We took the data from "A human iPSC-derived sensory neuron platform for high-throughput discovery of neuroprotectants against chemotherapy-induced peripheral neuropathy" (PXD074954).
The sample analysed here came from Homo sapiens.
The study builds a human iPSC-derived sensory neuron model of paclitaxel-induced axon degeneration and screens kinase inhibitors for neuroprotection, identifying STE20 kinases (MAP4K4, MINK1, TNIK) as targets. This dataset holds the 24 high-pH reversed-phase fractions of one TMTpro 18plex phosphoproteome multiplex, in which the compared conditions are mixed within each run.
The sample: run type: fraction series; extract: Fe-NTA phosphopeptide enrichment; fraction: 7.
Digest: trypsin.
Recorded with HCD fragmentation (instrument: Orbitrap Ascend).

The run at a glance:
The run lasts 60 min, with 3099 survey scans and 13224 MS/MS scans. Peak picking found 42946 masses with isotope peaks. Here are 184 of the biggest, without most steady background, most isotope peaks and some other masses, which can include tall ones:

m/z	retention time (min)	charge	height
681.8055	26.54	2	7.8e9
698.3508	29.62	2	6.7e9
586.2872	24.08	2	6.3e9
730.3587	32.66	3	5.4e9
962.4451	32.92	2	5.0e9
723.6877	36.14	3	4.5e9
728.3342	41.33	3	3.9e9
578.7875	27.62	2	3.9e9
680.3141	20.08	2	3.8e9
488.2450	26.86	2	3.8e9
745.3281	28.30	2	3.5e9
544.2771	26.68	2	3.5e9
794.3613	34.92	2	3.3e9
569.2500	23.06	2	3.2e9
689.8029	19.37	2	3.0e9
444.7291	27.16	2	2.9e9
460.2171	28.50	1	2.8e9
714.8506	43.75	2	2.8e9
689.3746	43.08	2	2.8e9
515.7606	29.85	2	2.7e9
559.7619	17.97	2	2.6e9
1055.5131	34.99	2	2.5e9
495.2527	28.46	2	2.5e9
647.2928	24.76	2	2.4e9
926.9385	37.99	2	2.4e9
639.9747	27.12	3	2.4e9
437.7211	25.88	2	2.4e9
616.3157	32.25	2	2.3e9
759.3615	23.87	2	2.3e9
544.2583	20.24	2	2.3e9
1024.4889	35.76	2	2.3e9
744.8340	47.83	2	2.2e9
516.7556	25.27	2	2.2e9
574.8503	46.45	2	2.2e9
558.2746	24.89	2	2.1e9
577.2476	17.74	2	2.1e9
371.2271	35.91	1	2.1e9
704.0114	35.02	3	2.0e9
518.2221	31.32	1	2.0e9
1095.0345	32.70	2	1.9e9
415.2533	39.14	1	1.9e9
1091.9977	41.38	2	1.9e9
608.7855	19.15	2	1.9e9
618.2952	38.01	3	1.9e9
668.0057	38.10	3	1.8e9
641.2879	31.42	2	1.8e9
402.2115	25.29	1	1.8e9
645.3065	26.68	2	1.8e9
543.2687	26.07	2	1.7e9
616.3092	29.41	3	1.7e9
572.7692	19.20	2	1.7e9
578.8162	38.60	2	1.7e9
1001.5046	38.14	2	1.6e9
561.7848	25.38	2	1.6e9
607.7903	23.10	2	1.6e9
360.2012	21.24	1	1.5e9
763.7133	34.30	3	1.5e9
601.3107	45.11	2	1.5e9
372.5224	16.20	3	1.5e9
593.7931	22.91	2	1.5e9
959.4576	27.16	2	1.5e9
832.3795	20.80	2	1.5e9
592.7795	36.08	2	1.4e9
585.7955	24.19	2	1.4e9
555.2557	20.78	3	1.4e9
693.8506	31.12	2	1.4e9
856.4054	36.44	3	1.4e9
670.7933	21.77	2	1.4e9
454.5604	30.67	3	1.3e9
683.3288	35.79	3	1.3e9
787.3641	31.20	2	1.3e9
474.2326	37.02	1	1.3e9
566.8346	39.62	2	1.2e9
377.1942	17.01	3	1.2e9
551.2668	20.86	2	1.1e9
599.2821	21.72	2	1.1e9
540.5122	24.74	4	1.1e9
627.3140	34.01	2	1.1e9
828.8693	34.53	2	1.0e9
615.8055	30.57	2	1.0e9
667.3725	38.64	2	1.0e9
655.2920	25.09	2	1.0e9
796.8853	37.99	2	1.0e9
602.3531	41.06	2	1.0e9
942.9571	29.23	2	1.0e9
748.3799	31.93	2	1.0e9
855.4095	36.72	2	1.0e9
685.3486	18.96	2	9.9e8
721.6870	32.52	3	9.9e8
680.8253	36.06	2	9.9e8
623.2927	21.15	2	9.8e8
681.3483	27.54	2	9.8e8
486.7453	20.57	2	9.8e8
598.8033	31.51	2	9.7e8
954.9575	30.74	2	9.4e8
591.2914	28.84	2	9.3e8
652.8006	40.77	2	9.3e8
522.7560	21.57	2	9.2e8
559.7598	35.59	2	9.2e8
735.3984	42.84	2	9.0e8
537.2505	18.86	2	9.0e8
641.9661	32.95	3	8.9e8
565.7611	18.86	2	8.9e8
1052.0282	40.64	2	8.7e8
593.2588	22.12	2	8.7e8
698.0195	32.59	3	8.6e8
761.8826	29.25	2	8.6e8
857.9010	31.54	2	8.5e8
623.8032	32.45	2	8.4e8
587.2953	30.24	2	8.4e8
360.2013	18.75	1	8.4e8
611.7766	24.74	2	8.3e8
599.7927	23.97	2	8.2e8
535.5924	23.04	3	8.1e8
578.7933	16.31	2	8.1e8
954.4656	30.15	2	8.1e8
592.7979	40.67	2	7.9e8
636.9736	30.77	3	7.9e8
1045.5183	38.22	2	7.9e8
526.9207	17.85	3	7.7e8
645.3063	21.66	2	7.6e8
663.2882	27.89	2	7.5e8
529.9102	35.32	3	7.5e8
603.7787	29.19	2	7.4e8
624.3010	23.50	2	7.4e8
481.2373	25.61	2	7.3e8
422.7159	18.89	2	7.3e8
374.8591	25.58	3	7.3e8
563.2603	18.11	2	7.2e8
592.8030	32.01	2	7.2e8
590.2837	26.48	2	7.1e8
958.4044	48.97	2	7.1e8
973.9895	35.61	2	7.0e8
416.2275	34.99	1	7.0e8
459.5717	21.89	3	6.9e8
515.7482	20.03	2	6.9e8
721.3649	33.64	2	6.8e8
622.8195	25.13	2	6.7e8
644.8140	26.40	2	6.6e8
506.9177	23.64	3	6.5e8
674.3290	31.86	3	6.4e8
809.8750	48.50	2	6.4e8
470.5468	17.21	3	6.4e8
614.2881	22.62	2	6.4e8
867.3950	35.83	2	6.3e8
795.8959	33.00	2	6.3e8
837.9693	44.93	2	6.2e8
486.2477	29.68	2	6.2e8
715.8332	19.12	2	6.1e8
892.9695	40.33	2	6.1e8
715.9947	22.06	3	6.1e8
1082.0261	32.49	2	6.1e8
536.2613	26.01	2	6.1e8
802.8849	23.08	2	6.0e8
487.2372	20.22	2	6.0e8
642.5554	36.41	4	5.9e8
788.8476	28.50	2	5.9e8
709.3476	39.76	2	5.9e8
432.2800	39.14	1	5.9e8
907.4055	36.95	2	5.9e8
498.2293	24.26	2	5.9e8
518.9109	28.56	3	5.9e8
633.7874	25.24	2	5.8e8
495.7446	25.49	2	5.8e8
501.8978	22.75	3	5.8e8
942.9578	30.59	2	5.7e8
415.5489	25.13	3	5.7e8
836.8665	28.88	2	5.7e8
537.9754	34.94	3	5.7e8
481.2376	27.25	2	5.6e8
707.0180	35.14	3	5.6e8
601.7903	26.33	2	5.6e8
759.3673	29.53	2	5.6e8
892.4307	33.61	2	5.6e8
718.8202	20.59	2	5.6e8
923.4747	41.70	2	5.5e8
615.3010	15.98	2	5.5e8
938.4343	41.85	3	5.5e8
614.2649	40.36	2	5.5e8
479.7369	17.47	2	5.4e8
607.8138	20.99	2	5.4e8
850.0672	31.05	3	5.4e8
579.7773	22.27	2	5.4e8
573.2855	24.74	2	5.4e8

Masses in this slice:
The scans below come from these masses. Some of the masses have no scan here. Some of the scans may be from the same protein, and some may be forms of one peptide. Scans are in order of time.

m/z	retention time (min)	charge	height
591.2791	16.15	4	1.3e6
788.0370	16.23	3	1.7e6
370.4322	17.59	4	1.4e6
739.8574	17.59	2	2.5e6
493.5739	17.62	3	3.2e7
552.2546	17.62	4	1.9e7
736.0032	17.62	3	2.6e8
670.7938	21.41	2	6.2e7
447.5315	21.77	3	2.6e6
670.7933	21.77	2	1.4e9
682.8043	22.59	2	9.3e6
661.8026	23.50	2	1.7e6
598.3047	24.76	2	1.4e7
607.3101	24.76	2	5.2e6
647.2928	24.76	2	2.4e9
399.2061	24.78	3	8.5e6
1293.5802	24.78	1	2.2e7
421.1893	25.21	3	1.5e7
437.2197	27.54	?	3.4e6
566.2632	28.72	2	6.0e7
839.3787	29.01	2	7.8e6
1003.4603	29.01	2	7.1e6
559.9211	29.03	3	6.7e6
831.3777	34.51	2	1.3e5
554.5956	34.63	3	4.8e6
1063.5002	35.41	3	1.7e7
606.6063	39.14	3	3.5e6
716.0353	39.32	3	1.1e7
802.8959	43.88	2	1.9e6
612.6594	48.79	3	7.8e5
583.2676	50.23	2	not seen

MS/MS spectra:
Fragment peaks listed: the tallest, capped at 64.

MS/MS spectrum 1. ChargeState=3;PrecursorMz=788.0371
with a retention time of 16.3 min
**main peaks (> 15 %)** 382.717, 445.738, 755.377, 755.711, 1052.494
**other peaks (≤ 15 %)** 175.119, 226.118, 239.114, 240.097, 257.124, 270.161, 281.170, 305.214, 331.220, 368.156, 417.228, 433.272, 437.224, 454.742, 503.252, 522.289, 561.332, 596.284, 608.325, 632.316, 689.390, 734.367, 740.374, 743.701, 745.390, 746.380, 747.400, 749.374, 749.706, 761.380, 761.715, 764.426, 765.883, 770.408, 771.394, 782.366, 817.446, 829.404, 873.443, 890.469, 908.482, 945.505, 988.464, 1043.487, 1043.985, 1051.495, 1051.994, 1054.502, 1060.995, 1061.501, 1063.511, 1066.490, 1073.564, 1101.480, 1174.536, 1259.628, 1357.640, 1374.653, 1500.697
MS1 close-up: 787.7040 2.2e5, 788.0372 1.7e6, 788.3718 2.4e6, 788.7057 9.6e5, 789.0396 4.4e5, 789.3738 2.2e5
Call: [+304.2071]-QQQQQQGEDGS[+79.9663]PQAHRR
Probability: 99%
Fragment ions: {"175.119": "y1+", "331.220": "y2+", "270.161": "y4++", "764.426": "y6+", "382.717": "y6++", "433.272": "b1+", "561.332": "b2+", "689.390": "b3+", "817.446": "b4+", "945.505": "b5+", "1073.564": "b6+", "1259.628": "b8+", "1374.653": "b9+", "522.289": "y4-NH3+", "747.400": "y6-NH3+", "417.228": "y7-H3PO4++", "890.469": "y8-H3PO4+", "445.738": "y8-H3PO4++", "503.252": "y9-H3PO4++", "596.284": "y11-H3PO4++", "1357.640": "b9-NH3+", "1500.697": "b11-H3PO4+", "755.377": "prec-H3PO4+++", "782.366": "prec-NH3+++", "226.118": "internal PQ", "257.124": "internal QQ", "305.214": "whole tag", "755.711": "prec-H3PO4+++ 13C"}

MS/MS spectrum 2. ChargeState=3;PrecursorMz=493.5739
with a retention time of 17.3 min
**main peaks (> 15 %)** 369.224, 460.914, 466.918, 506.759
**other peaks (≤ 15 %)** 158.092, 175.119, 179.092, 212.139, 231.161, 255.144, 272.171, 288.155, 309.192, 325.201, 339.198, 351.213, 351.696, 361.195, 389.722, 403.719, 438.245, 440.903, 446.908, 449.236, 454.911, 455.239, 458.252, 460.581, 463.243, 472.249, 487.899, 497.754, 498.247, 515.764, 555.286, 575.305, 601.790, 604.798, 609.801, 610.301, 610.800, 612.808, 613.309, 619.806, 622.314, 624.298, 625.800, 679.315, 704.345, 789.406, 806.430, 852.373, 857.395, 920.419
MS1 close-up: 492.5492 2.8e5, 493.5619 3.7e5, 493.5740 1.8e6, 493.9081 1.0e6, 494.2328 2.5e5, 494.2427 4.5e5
Call: [+304.2071]-RSEEHS[+79.9663]PPR
Probability: 99%
Fragment ions: {"175.119": "y1+", "272.171": "y2+", "369.224": "y3+", "231.161": "b1++", "339.198": "b3++", "806.430": "b4+", "403.719": "b4++", "472.249": "b5++", "158.092": "y1-NH3+", "255.144": "y2-NH3+", "351.213": "y3-H2O+", "438.245": "y4-H3PO4+", "575.305": "y5-H3PO4+", "288.155": "y5-H3PO4++", "704.345": "y6-H3PO4+", "920.419": "y8-H3PO4+", "789.406": "b4-NH3+", "463.243": "b5-H2O++", "506.759": "b6-H3PO4++", "555.286": "b7-H3PO4++", "460.914": "prec-H3PO4+++", "487.899": "prec-NH3+++"}

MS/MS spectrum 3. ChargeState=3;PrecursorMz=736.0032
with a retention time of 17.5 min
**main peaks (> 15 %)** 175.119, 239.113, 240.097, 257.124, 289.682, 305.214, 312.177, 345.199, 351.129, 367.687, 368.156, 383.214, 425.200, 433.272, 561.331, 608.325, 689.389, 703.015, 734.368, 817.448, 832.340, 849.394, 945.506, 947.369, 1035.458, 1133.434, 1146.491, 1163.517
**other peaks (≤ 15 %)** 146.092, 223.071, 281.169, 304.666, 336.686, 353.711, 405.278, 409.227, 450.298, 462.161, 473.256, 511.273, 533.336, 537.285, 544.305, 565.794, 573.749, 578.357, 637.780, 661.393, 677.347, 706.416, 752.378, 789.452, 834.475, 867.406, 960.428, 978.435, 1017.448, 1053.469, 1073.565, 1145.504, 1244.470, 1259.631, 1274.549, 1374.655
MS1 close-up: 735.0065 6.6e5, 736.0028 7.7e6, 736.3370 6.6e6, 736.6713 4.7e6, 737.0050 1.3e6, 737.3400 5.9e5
Compared with scan 1, the neutral mass is about 156.10 Da lighter. Recurring here: that scan's b2+, b3+, b4+, b5+, b6+, b8+, b9+ and y1+. Moved by the same mass, divided by the ion's charge: that scan's y6+ to 608.325 (y5+ here), y6++ to 304.666 (y5++ here).
Call: [+304.2071]-QQQQQQGEDGS[+79.9663]PQAHR
Probability: 99%
Fragment ions: {"175.119": "y1+", "312.177": "y2+", "383.214": "y3+", "511.273": "y4+", "608.325": "y5+", "304.666": "y5++", "832.340": "y7+", "947.369": "y8+", "1133.434": "y10+", "433.272": "b1+", "561.331": "b2+", "689.389": "b3+", "817.448": "b4+", "945.506": "b5+", "1073.565": "b6+", "1259.631": "b8+", "1374.655": "b9+", "677.347": "y6-H3PO4+", "734.368": "y7-H3PO4+", "367.687": "y7-H3PO4++", "849.394": "y8-H3PO4+", "425.200": "y8-H3PO4++", "978.435": "y9-H3PO4+", "1035.458": "y10-H3PO4+", "1163.517": "y11-H3PO4+", "1244.470": "y11-NH3+", "544.305": "b2-NH3+", "405.278": "a1+", "533.336": "a2+", "661.393": "a3+", "789.452": "a4+", "257.124": "internal QQ", "305.214": "whole tag"}

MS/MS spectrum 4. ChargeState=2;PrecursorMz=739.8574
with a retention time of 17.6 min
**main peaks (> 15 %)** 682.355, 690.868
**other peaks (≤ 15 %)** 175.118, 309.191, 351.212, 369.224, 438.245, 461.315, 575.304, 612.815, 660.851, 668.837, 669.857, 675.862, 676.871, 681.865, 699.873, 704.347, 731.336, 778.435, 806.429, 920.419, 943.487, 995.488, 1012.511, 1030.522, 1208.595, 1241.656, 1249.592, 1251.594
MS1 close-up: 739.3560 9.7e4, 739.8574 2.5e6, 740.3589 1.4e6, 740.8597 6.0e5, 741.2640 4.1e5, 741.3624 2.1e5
Same neutral mass as scan 2, at another charge and at about the same time. Shared peaks include scan 2's b4+, y1+ and y3+.
Call: [+304.2071]-RSEEHS[+79.9663]PPR
Probability: 99%
Fragment ions: {"175.118": "y1+", "369.224": "y3+", "461.315": "b1+", "806.429": "b4+", "943.487": "b5+", "351.212": "y3-H2O+", "438.245": "y4-H3PO4+", "575.304": "y5-H3PO4+", "704.347": "y6-H3PO4+", "920.419": "y8-H3PO4+", "1012.511": "b6-H3PO4+", "778.435": "a4+", "690.868": "prec-H3PO4++", "731.336": "prec-NH3++"}

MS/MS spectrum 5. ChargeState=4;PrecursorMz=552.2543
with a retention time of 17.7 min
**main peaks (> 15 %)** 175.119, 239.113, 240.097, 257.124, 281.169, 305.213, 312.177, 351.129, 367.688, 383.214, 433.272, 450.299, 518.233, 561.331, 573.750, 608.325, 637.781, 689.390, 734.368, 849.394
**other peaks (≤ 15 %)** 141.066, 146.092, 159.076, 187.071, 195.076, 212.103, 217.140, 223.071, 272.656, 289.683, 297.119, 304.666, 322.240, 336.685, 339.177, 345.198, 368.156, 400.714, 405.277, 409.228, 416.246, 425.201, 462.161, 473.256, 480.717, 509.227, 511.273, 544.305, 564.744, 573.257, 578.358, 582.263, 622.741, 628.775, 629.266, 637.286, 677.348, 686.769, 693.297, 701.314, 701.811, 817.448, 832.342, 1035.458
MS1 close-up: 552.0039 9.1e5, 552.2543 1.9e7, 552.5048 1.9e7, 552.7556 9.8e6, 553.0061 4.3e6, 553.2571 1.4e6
The same neutral mass as scan 3, in a different charge state and at about the same time. Shared peaks include that scan's b4+, y1+, y2+, y3+, y4+, y5+, y5++ and y7+.
Call: [+304.2071]-QQQQQQGEDGS[+79.9663]PQAHR
Probability: 99%
Fragment ions: {"175.119": "y1+", "312.177": "y2+", "383.214": "y3+", "511.273": "y4+", "608.325": "y5+", "304.666": "y5++", "832.342": "y7+", "433.272": "b1+", "561.331": "b2+", "689.390": "b3+", "817.448": "b4+", "677.348": "y6-H3PO4+", "339.177": "y6-H3PO4++", "734.368": "y7-H3PO4+", "367.688": "y7-H3PO4++", "849.394": "y8-H3PO4+", "425.201": "y8-H3PO4++", "1035.458": "y10-H3PO4+", "518.233": "y10-H3PO4++", "582.263": "y11-H3PO4++", "622.741": "y11-NH3++", "686.769": "y12-NH3++", "544.305": "b2-NH3+", "405.277": "a1+", "159.076": "internal GE-CO", "187.071": "internal GE", "257.124": "internal QQ", "305.213": "whole tag"}

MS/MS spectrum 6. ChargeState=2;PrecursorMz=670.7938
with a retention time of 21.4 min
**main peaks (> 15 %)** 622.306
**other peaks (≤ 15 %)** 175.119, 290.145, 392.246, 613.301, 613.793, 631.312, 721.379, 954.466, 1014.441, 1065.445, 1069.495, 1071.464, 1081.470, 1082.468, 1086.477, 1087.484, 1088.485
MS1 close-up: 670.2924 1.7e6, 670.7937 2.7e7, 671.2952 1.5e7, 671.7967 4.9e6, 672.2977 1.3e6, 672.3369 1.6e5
Call: [+304.2071]-SQSGGYS[+79.9663]DR
Probability: 60%
Runners-up: [+304.2071]-SQSGGY[+79.9663]SDR (25%)
The fragments leave the site open.
Fragment ions (first sequence): {"175.119": "y1+", "290.145": "y2+", "392.246": "b1+", "721.379": "b5+"}

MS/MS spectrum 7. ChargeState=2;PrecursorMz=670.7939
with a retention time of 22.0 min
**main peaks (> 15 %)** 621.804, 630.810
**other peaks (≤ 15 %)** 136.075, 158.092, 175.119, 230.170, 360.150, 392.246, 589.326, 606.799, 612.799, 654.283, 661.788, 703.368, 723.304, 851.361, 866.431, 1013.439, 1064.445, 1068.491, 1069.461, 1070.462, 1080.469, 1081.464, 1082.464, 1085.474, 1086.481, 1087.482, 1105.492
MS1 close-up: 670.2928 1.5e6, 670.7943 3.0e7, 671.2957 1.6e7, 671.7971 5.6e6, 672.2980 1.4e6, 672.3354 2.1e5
Call: [+304.2071]-SQS[+79.9663]GGYSDR
Probability: 98%
Fragment ions: {"175.119": "y1+", "654.283": "y6+", "392.246": "b1+", "158.092": "y1-NH3+", "360.150": "y3-NH3+", "723.304": "y7-H3PO4+", "851.361": "y8-H3PO4+", "589.326": "b3-H3PO4+", "703.368": "b5-H3PO4+", "866.431": "b6-H3PO4+", "1068.491": "b8-H3PO4+", "621.804": "prec-H3PO4++", "661.788": "prec-H2O++", "136.075": "immonium Y"}

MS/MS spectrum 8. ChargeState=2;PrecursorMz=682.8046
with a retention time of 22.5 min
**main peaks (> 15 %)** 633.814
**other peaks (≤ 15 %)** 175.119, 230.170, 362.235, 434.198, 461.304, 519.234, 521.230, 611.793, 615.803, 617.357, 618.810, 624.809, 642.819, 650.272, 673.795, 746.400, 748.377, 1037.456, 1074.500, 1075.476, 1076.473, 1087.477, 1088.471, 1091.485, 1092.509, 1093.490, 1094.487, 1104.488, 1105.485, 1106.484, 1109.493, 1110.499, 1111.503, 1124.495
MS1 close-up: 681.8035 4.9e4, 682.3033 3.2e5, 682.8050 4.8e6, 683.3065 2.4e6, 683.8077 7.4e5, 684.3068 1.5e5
Call: [+304.2071]-GVS[+79.9663]SESSGDR
Probability: 50%
Runners-up: [+304.2071]-GVSS[+79.9663]ESSGDR (50%)
The fragments leave the site open.
Fragment ions (first sequence): {"175.119": "y1+", "434.198": "y4+", "521.230": "y5+", "650.272": "y6+", "362.235": "b1+", "461.304": "b2+", "617.357": "b4-H3PO4+", "746.400": "b5-H3PO4+", "1092.509": "b9-H3PO4+", "633.814": "prec-H3PO4++", "673.795": "prec-H2O++"}

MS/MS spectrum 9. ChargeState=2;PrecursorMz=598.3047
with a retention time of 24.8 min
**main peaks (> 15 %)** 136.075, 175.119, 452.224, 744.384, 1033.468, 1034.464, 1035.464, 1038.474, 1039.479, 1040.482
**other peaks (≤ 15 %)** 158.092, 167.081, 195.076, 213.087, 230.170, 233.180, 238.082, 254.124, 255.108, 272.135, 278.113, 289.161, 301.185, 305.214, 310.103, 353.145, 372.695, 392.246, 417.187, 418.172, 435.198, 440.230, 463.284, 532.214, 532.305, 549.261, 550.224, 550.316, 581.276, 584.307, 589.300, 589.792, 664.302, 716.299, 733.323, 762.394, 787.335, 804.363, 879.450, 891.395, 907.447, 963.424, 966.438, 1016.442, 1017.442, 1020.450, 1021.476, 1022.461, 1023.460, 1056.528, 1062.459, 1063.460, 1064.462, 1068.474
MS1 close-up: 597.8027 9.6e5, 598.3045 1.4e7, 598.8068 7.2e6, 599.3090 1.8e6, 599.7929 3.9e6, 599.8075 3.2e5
Call: [+304.2071]-SAS[-18.0106]PDYNR
Probability: 85%
Fragment ions: {"175.119": "y1+", "289.161": "y2+", "452.224": "y3+", "664.302": "y5+", "733.323": "y6+", "804.363": "y7+", "392.246": "b1+", "463.284": "b2+", "532.305": "b3+", "744.384": "b5+", "907.447": "b6+", "158.092": "y1-NH3+", "272.135": "y2-NH3+", "435.198": "y3-NH3+", "550.224": "y4-NH3+", "716.299": "y6-NH3+", "787.335": "y7-NH3+", "879.450": "a6+", "589.300": "prec-H2O++", "589.792": "prec-NH3++", "353.145": "internal AS[-18.0106]PD", "136.075": "immonium Y", "305.214": "whole tag"}

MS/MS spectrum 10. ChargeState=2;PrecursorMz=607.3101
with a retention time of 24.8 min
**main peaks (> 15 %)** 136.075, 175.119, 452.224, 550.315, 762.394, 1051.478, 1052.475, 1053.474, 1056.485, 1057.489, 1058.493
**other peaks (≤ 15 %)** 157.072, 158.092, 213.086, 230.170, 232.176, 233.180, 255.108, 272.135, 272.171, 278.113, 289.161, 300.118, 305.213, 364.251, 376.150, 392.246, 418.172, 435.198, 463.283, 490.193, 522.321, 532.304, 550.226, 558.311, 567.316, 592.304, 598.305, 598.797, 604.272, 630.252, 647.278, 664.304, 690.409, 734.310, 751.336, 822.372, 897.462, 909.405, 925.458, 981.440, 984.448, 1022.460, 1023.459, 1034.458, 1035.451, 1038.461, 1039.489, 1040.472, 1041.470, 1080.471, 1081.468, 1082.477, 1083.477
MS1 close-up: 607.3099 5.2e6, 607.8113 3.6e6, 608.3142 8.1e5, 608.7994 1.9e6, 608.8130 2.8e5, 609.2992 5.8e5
Compared with scan 9, this peptide measures about 18.01 Da heavier. The peaks in common include that scan's b1+, b2+, y1+, y2+, y3+ and y5+. Shifted by that mass: scan 9's b3+ to 550.315, b5+ to 762.394, b6+ to 925.458, y6+ to 751.336, y7+ to 822.372.
Call: [+304.2071]-SASPDYNR
Probability: 99%
Fragment ions: {"175.119": "y1+", "289.161": "y2+", "452.224": "y3+", "664.304": "y5+", "751.336": "y6+", "822.372": "y7+", "392.246": "b1+", "463.283": "b2+", "550.315": "b3+", "762.394": "b5+", "925.458": "b6+", "158.092": "y1-NH3+", "272.135": "y2-NH3+", "435.198": "y3-NH3+", "550.226": "y4-NH3+", "647.278": "y5-NH3+", "734.310": "y6-NH3+", "532.304": "b3-H2O+", "364.251": "a1+", "522.321": "a3+", "897.462": "a6+", "598.305": "prec-H2O++", "598.797": "prec-NH3++", "213.086": "internal PD", "278.113": "internal YN", "300.118": "internal SPD", "376.150": "internal PDY", "490.193": "internal PDYN", "136.075": "immonium Y", "305.213": "whole tag"}

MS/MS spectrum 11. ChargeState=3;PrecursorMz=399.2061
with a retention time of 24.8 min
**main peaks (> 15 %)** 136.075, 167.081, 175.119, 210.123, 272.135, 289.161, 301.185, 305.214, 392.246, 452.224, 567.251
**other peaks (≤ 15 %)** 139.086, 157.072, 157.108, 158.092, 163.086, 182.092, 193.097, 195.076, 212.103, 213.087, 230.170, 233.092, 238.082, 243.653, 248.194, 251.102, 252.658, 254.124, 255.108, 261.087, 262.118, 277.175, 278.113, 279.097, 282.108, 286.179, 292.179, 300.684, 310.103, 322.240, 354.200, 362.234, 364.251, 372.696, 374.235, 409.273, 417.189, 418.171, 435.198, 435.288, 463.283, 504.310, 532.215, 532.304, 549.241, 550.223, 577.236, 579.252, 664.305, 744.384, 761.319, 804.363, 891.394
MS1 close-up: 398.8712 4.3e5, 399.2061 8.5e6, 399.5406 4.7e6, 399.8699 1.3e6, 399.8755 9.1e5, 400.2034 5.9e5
The same neutral mass as scan 9, in a different charge state and at about the same time. The peaks in common include scan 9's b2+, b3+, b5+, y1+, y2+, y3+, y5+ and y7+.
Call: [+304.2071]-SAS[-18.0106]PDYNR
Probability: 90%
Fragment ions: {"175.119": "y1+", "289.161": "y2+", "452.224": "y3+", "567.251": "y4+", "664.305": "y5+", "804.363": "y7+", "392.246": "b1+", "463.283": "b2+", "532.304": "b3+", "744.384": "b5+", "157.108": "y1-H2O+", "158.092": "y1-NH3+", "272.135": "y2-NH3+", "435.198": "y3-NH3+", "549.241": "y4-H2O+", "550.223": "y4-NH3+", "364.251": "a1+", "435.288": "a2+", "504.310": "a3+", "139.086": "internal S[-18.0106]P-CO", "167.081": "internal S[-18.0106]P", "213.087": "internal PD", "251.102": "internal DY-CO", "278.113": "internal YN", "279.097": "internal DY", "282.108": "internal S[-18.0106]PD", "136.075": "immonium Y", "305.214": "whole tag"}

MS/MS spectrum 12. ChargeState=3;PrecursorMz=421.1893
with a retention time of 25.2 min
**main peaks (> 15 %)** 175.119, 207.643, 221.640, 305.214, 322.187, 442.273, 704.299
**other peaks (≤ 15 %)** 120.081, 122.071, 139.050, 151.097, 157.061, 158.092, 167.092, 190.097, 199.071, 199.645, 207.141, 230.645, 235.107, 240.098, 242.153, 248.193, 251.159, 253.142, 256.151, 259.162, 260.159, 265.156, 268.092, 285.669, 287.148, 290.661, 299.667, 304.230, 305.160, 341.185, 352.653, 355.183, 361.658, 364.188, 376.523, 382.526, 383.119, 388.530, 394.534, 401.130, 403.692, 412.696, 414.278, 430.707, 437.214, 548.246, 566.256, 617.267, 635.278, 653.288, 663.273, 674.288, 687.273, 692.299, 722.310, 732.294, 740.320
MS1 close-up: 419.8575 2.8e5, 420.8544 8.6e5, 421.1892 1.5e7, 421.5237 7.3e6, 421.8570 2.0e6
Call: [+304.2071]-HS[+79.9663]SEDFR
Probability: 55%
Runners-up: [+304.2071]-HSS[+79.9663]EDFR (45%)
The fragments leave the site open.
Fragment ions (first sequence): {"175.119": "y1+", "322.187": "y2+", "437.214": "y3+", "566.256": "y4+", "653.288": "y5+", "442.273": "b1+", "221.640": "b1++", "158.092": "y1-NH3+", "305.160": "y2-NH3+", "548.246": "y4-H2O+", "635.278": "y5-H2O+", "722.310": "y6-H3PO4+", "361.658": "y6-H3PO4++", "256.151": "b2-H3PO4++", "299.667": "b3-H3PO4++", "364.188": "b4-H3PO4++", "414.278": "a1+", "388.530": "prec-H3PO4+++", "120.081": "immonium F", "305.214": "whole tag"}

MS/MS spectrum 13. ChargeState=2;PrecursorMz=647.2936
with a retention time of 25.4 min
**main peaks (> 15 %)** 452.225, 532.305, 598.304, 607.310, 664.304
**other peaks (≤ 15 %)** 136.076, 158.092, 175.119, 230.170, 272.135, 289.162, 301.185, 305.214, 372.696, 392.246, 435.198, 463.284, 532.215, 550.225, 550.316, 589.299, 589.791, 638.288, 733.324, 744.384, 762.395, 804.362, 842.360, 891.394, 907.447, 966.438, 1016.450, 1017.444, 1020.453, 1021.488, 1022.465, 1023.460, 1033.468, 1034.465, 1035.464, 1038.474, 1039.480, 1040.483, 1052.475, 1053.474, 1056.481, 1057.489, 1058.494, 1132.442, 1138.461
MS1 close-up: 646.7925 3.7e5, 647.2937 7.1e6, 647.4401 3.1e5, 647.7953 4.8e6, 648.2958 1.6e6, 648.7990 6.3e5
Against scan 10, the neutral mass is about 79.97 Da heavier. The peaks in common include that scan's b1+, b2+, y1+, y2+, y3+ and y5+. Shifted by that mass: that scan's b5+ to 842.360.
Call: [+304.2071]-SAS[+79.9663]PDYNR
Probability: 99%
Fragment ions: {"175.119": "y1+", "289.162": "y2+", "452.225": "y3+", "664.304": "y5+", "392.246": "b1+", "463.284": "b2+", "842.360": "b5+", "158.092": "y1-NH3+", "272.135": "y2-NH3+", "435.198": "y3-NH3+", "550.225": "y4-NH3+", "733.324": "y6-H3PO4+", "804.362": "y7-H3PO4+", "532.305": "b3-H3PO4+", "744.384": "b5-H3PO4+", "907.447": "b6-H3PO4+", "1021.488": "b7-H3PO4+", "598.304": "prec-H3PO4++", "638.288": "prec-H2O++", "136.076": "immonium Y", "305.214": "whole tag"}

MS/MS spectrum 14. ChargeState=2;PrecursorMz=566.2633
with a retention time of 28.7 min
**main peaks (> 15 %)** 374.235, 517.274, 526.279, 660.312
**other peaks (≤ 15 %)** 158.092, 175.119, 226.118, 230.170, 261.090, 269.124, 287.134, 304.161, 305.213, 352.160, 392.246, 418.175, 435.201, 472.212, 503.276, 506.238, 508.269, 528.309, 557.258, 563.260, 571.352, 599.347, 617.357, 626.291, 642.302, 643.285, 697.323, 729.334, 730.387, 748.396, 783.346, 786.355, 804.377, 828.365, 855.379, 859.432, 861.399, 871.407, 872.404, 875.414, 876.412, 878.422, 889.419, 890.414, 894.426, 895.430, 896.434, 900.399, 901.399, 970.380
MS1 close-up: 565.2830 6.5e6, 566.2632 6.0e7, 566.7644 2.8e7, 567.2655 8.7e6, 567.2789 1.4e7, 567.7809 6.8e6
Call: [+304.2071]-S[+79.9663]PGAMER
Probability: 99%
Fragment ions: {"175.119": "y1+", "304.161": "y2+", "435.201": "y3+", "506.238": "y4+", "563.260": "y5+", "660.312": "y6+", "472.212": "b1+", "626.291": "b3+", "697.323": "b4+", "828.365": "b5+", "158.092": "y1-NH3+", "287.134": "y2-NH3+", "418.175": "y3-NH3+", "642.302": "y6-H2O+", "643.285": "y6-NH3+", "528.309": "b3-H3PO4+", "599.347": "b4-H3PO4+", "730.387": "b5-H3PO4+", "859.432": "b6-H3PO4+", "517.274": "prec-H3PO4++", "557.258": "prec-H2O++", "226.118": "internal PGA", "261.090": "internal ME", "305.213": "whole tag"}

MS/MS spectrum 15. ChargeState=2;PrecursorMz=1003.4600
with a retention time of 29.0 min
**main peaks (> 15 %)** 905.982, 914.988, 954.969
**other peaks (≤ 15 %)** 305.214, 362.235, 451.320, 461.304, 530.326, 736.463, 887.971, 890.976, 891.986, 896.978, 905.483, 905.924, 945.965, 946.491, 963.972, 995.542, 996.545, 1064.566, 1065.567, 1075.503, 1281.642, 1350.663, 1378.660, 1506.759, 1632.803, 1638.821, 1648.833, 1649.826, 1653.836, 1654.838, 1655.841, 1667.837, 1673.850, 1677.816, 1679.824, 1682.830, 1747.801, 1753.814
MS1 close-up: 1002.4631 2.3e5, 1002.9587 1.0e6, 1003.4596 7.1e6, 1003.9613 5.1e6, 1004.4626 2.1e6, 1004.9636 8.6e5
Call: [+304.2071]-GVS[+79.9663]SES[+79.9663]SGDREK[+304.2071]
Probability: 45%
Runners-up: [+304.2071]-GVS[+79.9663]S[+79.9663]ESSGDREK[+304.2071] (20%); [+304.2071]-GVSS[+79.9663]ES[+79.9663]SGDREK[+304.2071] (10%); [+304.2071]-GVS[+79.9663]SESS[+79.9663]GDREK[+304.2071] (10%)
The fragments leave the site open.
Fragment ions (first sequence): {"451.320": "y1+", "736.463": "y3+", "995.542": "y6+", "362.235": "b1+", "461.304": "b2+", "1064.566": "y7-H3PO4+", "530.326": "b3-H3PO4+", "305.214": "whole tag", "1065.567": "y7-H3PO4+ 13C"}

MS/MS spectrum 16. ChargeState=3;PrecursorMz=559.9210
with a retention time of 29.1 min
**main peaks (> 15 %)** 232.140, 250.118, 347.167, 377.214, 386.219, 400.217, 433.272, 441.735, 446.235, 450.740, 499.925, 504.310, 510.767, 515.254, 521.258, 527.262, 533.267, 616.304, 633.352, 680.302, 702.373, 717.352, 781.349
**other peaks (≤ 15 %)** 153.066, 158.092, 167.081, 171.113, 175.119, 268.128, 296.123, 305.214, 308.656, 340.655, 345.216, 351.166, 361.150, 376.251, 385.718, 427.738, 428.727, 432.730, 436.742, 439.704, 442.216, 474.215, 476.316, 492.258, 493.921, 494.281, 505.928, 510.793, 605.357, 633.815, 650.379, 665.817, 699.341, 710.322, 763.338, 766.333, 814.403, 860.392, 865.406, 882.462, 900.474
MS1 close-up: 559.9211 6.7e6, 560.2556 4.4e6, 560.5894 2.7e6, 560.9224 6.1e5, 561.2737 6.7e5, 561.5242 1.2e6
Call: [+304.2071]-AGAES[+79.9663]PTM[+15.9949]SVDGR
Probability: 99%
Fragment ions: {"175.119": "y1+", "232.140": "y2+", "347.167": "y3+", "446.235": "y4+", "533.267": "y5+", "680.302": "y6+", "340.655": "y6++", "781.349": "y7+", "439.704": "y8++", "376.251": "b1+", "433.272": "b2+", "504.310": "b3+", "633.352": "b4+", "158.092": "y1-NH3+", "515.254": "y5-H2O+", "616.304": "y6-CH4SO+", "308.656": "y6-CH4SO++", "717.352": "y7-CH4SO+", "763.338": "y7-H2O+", "814.403": "y8-CH4SO+", "860.392": "y8-H2O+", "474.215": "y9-H3PO4++", "702.373": "b5-H3PO4+", "900.474": "b7-H3PO4+", "476.316": "a3+", "605.357": "a4+", "527.262": "prec-H3PO4+++", "305.214": "whole tag"}

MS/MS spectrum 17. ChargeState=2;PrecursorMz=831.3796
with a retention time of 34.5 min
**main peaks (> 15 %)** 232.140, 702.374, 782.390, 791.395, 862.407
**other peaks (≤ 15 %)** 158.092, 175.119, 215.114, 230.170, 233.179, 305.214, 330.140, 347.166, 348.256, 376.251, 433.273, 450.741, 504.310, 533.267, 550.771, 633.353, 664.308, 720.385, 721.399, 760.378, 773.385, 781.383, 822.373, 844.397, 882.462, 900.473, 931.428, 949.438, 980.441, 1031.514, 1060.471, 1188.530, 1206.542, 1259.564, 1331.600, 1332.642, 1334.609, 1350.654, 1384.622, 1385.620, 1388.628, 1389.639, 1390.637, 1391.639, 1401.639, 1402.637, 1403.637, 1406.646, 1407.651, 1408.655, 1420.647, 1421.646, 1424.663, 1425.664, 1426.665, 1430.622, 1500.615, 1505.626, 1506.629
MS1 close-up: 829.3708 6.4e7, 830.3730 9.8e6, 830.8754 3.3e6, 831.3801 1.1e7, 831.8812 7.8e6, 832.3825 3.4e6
Relative to scan 16, this peptide measures about 16.00 Da lighter. Recurring here: that scan's b1+, b2+, b3+, b4+, y1+, y2+, y3+ and y5+. Moved by the same mass: that scan's y6+ to 664.308.
Call: [+304.2071]-AGAES[+79.9663]PTMSVDGR
Probability: 98%
Fragment ions: {"175.119": "y1+", "232.140": "y2+", "347.166": "y3+", "533.267": "y5+", "664.308": "y6+", "862.407": "y8+", "376.251": "b1+", "433.273": "b2+", "504.310": "b3+", "633.353": "b4+", "1430.622": "b11+", "158.092": "y1-NH3+", "215.114": "y2-NH3+", "330.140": "y3-NH3+", "844.397": "y8-H2O+", "931.428": "y9-H3PO4+", "1060.471": "y10-H3PO4+", "1188.530": "y12-H3PO4+", "702.374": "b5-H3PO4+", "900.473": "b7-H3PO4+", "980.441": "b7-H2O+", "1031.514": "b8-H3PO4+", "1332.642": "b11-H3PO4+", "348.256": "a1+", "782.390": "prec-H3PO4++", "822.373": "prec-H2O++", "305.214": "whole tag"}

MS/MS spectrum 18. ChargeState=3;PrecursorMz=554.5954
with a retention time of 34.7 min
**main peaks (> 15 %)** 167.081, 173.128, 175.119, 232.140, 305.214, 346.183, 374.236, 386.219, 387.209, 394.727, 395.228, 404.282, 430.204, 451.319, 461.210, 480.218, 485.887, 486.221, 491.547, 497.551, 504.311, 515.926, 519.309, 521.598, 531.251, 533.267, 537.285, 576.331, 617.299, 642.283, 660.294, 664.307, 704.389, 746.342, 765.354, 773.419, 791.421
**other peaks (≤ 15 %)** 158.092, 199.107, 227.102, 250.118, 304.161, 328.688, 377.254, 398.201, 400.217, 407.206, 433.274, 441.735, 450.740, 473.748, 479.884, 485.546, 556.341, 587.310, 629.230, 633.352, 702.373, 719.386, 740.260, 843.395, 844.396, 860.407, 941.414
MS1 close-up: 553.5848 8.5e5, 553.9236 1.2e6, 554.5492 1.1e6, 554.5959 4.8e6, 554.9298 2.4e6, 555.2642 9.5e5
The same neutral mass as scan 17, at another charge and at about the same time. Shared peaks include scan 17's b2+, b3+, b4+, y1+, y2+, y5+ and y6+.
Call: [+304.2071]-AGAES[+79.9663]PTMSVDGR
Probability: 90%
Fragment ions: {"175.119": "y1+", "232.140": "y2+", "533.267": "y5+", "664.307": "y6+", "765.354": "y7+", "433.274": "b2+", "504.311": "b3+", "633.352": "b4+", "158.092": "y1-NH3+", "844.396": "y8-H2O+", "702.373": "b5-H3PO4+", "305.214": "whole tag"}

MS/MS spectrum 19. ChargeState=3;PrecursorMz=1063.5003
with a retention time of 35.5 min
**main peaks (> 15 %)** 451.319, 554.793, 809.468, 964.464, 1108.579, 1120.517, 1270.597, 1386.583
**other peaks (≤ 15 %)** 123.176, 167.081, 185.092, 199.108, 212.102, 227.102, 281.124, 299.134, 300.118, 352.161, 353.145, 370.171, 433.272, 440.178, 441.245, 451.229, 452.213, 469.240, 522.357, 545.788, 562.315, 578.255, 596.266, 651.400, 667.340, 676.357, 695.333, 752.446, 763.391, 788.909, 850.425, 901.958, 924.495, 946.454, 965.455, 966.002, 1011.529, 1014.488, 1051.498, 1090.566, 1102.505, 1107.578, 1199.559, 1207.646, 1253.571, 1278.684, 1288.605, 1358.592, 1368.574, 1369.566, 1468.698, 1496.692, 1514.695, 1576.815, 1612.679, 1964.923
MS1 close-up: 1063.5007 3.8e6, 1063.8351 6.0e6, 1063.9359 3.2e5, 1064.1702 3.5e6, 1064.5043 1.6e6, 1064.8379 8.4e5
Call: [+304.2071]-QENSSNSS[+79.9663]PAPEPNSAVPSDGTEAK[+304.2071]
Probability: 98%
Fragment ions: {"451.319": "y1+", "522.357": "y2+", "651.400": "y3+", "752.446": "y4+", "809.468": "y5+", "924.495": "y6+", "1011.529": "y7+", "1108.579": "y8+", "554.793": "y8++", "1207.646": "y9+", "1278.684": "y10+", "1576.815": "y13+", "788.909": "y13++", "901.958": "y15++", "433.272": "b1+", "562.315": "b2+", "676.357": "b3+", "763.391": "b4+", "850.425": "b5+", "964.464": "b6+", "1051.498": "b7+", "1386.583": "b10+", "1612.679": "b12+", "1090.566": "y8-H2O+", "545.788": "y8-H2O++", "946.454": "b6-H2O+", "1120.517": "b8-H3PO4+", "1288.605": "b10-H3PO4+", "1368.574": "b10-H2O+", "1369.566": "b10-NH3+", "1514.695": "b12-H3PO4+", "1358.592": "a10+", "167.081": "internal PS-H2O", "185.092": "internal PS", "199.108": "internal PE-CO", "212.102": "internal PN", "227.102": "internal PE", "281.124": "internal PNS-H2O", "299.134": "internal PNS", "300.118": "internal PSD", "370.171": "internal PNSA", "469.240": "internal PNSAV", "596.266": "internal PEPNSA"}

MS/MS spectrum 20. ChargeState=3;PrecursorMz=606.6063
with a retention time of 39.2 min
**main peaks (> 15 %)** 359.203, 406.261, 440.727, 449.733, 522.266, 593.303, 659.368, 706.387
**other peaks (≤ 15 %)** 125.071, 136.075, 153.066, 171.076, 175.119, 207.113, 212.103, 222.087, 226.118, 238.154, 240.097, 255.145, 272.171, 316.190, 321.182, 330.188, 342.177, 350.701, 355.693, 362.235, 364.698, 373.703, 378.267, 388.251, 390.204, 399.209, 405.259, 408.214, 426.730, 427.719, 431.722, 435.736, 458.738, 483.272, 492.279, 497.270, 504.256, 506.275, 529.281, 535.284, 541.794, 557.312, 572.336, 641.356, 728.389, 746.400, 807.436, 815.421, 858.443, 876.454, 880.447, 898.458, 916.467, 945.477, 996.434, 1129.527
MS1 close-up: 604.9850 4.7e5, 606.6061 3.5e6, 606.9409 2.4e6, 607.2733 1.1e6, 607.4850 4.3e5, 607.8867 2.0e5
Call: [+304.2071]-TPS[+79.9663]SSS[+79.9663]TLAYSPR
Probability: 65%
Runners-up: [+304.2071]-TPSS[+79.9663]SS[+79.9663]TLAYSPR (25%)
The fragments leave the site open.
Fragment ions (first sequence): {"175.119": "y1+", "272.171": "y2+", "359.203": "y3+", "522.266": "y4+", "593.303": "y5+", "706.387": "y6+", "807.436": "y7+", "406.261": "b1+", "255.145": "y2-NH3+", "342.177": "y3-NH3+", "504.256": "y4-H2O+", "876.454": "y8-H3PO4+", "572.336": "b3-H3PO4+", "659.368": "b4-H3PO4+", "746.400": "b5-H3PO4+", "378.267": "a1+", "136.075": "immonium Y"}

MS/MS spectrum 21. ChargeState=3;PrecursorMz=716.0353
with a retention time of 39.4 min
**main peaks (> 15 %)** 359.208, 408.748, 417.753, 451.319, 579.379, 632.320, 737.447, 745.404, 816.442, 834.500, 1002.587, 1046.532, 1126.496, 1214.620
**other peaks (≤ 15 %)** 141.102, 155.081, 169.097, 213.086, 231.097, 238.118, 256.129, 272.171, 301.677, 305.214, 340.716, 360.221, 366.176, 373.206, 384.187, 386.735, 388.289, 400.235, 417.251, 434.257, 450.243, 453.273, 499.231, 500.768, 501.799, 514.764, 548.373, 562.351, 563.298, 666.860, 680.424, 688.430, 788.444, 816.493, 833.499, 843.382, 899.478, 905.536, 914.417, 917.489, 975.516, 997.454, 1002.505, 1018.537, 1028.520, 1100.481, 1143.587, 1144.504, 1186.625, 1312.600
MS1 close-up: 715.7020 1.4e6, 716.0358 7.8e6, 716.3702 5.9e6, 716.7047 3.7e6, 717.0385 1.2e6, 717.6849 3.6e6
Call: [+304.2071]-EES[+79.9663]LATEPAPGTQK[+304.2071]
Probability: 99%
Fragment ions: {"451.319": "y1+", "579.379": "y2+", "680.424": "y3+", "340.716": "y3++", "737.447": "y4+", "834.500": "y5+", "417.753": "y5++", "905.536": "y6+", "453.273": "y6++", "1002.587": "y7+", "501.799": "y7++", "434.257": "b1+", "563.298": "b2+", "843.382": "b4+", "914.417": "b5+", "1144.504": "b7+", "1312.600": "b9+", "562.351": "y2-NH3+", "360.221": "y4-H2O++", "816.493": "y5-H2O+", "408.748": "y5-H2O++", "632.320": "b3-H3PO4+", "745.404": "b4-H3PO4+", "816.442": "b5-H3PO4+", "917.489": "b6-H3PO4+", "997.454": "b6-H2O+", "1046.532": "b7-H3PO4+", "1126.496": "b7-H2O+", "1143.587": "b8-H3PO4+", "1214.620": "b9-H3PO4+", "141.102": "internal PA-CO", "155.081": "internal PG", "169.097": "internal PA", "213.086": "internal TE-H2O", "231.097": "internal TE", "238.118": "internal PGT-H2O", "256.129": "internal PGT", "384.187": "internal PGTQ", "305.214": "whole tag"}

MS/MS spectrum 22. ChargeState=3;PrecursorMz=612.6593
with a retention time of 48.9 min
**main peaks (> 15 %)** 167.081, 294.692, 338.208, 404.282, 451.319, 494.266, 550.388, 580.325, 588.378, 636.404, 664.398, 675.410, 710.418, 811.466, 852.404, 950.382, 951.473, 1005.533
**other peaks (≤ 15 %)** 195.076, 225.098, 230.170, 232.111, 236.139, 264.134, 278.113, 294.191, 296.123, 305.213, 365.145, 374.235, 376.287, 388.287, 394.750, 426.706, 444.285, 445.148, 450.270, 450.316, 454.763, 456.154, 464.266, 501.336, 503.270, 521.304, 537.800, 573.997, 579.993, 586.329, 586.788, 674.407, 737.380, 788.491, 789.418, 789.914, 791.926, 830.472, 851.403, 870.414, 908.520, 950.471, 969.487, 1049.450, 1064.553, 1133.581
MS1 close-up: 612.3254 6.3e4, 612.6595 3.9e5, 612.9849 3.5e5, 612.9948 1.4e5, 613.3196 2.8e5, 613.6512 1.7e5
Call: [+304.2071]-VPYPS[+79.9663]PTC[+57.0215]VK[+304.2071]
Probability: 99%
Fragment ions: {"451.319": "y1+", "550.388": "y2+", "710.418": "y3+", "811.466": "y4+", "908.520": "y5+", "454.763": "y5++", "586.788": "y7++", "404.282": "b1+", "501.336": "b2+", "664.398": "b3+", "537.800": "y7-H3PO4++", "830.472": "b5-H3PO4+", "376.287": "a1+", "636.404": "a3+", "305.213": "whole tag"}

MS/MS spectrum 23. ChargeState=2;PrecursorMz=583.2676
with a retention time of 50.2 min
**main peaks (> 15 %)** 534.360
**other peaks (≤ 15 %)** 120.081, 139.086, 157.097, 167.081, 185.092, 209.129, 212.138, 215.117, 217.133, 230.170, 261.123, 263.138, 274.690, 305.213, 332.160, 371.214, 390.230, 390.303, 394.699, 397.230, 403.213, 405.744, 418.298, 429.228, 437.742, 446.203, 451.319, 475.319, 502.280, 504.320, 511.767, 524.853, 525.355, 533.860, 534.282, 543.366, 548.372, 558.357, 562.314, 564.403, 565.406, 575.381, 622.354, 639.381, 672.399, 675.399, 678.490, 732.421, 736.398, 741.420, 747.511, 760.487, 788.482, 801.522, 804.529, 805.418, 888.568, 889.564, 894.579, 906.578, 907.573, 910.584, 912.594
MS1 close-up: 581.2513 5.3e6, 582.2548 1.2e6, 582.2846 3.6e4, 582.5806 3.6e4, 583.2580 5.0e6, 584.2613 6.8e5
Call: [+304.2071]-LGM[+15.9949]NS[+79.9663]PF
Probability: 99%
Fragment ions: {"263.138": "y2+", "418.298": "b1+", "475.319": "b2+", "622.354": "b3+", "736.398": "b4+", "332.160": "y3-H3PO4+", "446.203": "y4-H3PO4+", "558.357": "b3-CH4SO+", "672.399": "b4-CH4SO+", "805.418": "b5-H3PO4+", "390.303": "a1+", "534.282": "prec-H3PO4++", "120.081": "immonium F", "305.213": "whole tag"}

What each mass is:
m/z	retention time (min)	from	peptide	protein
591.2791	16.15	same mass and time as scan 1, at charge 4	[+304.2071]-QQQQQQGEDGS[+79.9663]PQAHRR	AR
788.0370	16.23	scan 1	[+304.2071]-QQQQQQGEDGS[+79.9663]PQAHRR	AR
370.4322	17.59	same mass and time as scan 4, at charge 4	[+304.2071]-RSEEHS[+79.9663]PPR	RBM12B
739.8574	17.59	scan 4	[+304.2071]-RSEEHS[+79.9663]PPR	RBM12B
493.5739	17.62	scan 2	[+304.2071]-RSEEHS[+79.9663]PPR	RBM12B
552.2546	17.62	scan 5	[+304.2071]-QQQQQQGEDGS[+79.9663]PQAHR	AR
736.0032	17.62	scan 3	[+304.2071]-QQQQQQGEDGS[+79.9663]PQAHR	AR
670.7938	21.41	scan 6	[+304.2071]-SQSGGYS[+79.9663]DR (site uncertain)	CIRBP
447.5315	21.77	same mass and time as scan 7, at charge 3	[+304.2071]-SQS[+79.9663]GGYSDR	CIRBP
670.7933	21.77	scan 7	[+304.2071]-SQS[+79.9663]GGYSDR	CIRBP
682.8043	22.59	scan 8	[+304.2071]-GVS[+79.9663]SESSGDR (site uncertain)	SF3B2
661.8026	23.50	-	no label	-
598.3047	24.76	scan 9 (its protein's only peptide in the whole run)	[+304.2071]-SAS[-18.0106]PDYNR	TRIP12 (rests on one peptide)
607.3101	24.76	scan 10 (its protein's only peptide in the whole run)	[+304.2071]-SASPDYNR	TRIP12 (rests on one peptide)
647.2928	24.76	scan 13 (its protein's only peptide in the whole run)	[+304.2071]-SAS[+79.9663]PDYNR	TRIP12 (rests on one peptide)
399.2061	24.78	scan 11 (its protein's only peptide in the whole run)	[+304.2071]-SAS[-18.0106]PDYNR	TRIP12 (rests on one peptide)
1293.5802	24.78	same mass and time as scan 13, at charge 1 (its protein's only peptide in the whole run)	[+304.2071]-SAS[+79.9663]PDYNR	TRIP12 (rests on one peptide)
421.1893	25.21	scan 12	[+304.2071]-HS[+79.9663]SEDFR (site uncertain)	RBM12B
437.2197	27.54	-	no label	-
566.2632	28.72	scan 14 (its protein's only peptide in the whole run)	[+304.2071]-S[+79.9663]PGAMER	PTK2 (rests on one peptide)
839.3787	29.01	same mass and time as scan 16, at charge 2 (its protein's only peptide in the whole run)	[+304.2071]-AGAES[+79.9663]PTM[+15.9949]SVDGR	ZNF217 (rests on one peptide)
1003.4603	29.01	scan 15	[+304.2071]-GVS[+79.9663]SES[+79.9663]SGDREK[+304.2071] (site uncertain)	SF3B2
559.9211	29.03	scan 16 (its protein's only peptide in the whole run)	[+304.2071]-AGAES[+79.9663]PTM[+15.9949]SVDGR	ZNF217 (rests on one peptide)
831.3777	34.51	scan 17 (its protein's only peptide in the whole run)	[+304.2071]-AGAES[+79.9663]PTMSVDGR	ZNF217 (rests on one peptide)
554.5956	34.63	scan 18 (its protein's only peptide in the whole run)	[+304.2071]-AGAES[+79.9663]PTMSVDGR	ZNF217 (rests on one peptide)
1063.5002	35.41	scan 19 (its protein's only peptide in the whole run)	[+304.2071]-QENSSNSS[+79.9663]PAPEPNSAVPSDGTEAK[+304.2071]	BCL7A (rests on one peptide)
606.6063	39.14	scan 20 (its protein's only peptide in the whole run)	[+304.2071]-TPS[+79.9663]SSS[+79.9663]TLAYSPR (site uncertain)	TRAF7 (rests on one peptide)
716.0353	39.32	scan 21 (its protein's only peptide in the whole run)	[+304.2071]-EES[+79.9663]LATEPAPGTQK[+304.2071]	PALM2AKAP2 (or a close relative) (rests on one peptide)
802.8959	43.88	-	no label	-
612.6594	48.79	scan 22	[+304.2071]-VPYPS[+79.9663]PTC[+57.0215]VK[+304.2071]	AR
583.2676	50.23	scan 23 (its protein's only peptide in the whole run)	[+304.2071]-LGM[+15.9949]NS[+79.9663]PF	TMEM94 (rests on one peptide)

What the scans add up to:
- Scans 1, 3, 5 and 22: 3 peptides of Androgen receptor (AR, P10275). These scans cover residues 86-102 and 512-521 of its 920 residues.
- Scans 2, 4 and 12: 2 peptides of RNA-binding protein 12B (RBM12B, Q8IXT5). These scans cover residues 249-257 and 560-566 of its 1001 residues.
- Scans 8 and 15: 2 peptides of Splicing factor 3B subunit 2 (SF3B2, Q13435). These scans cover residues 341-352 of its 895 residues.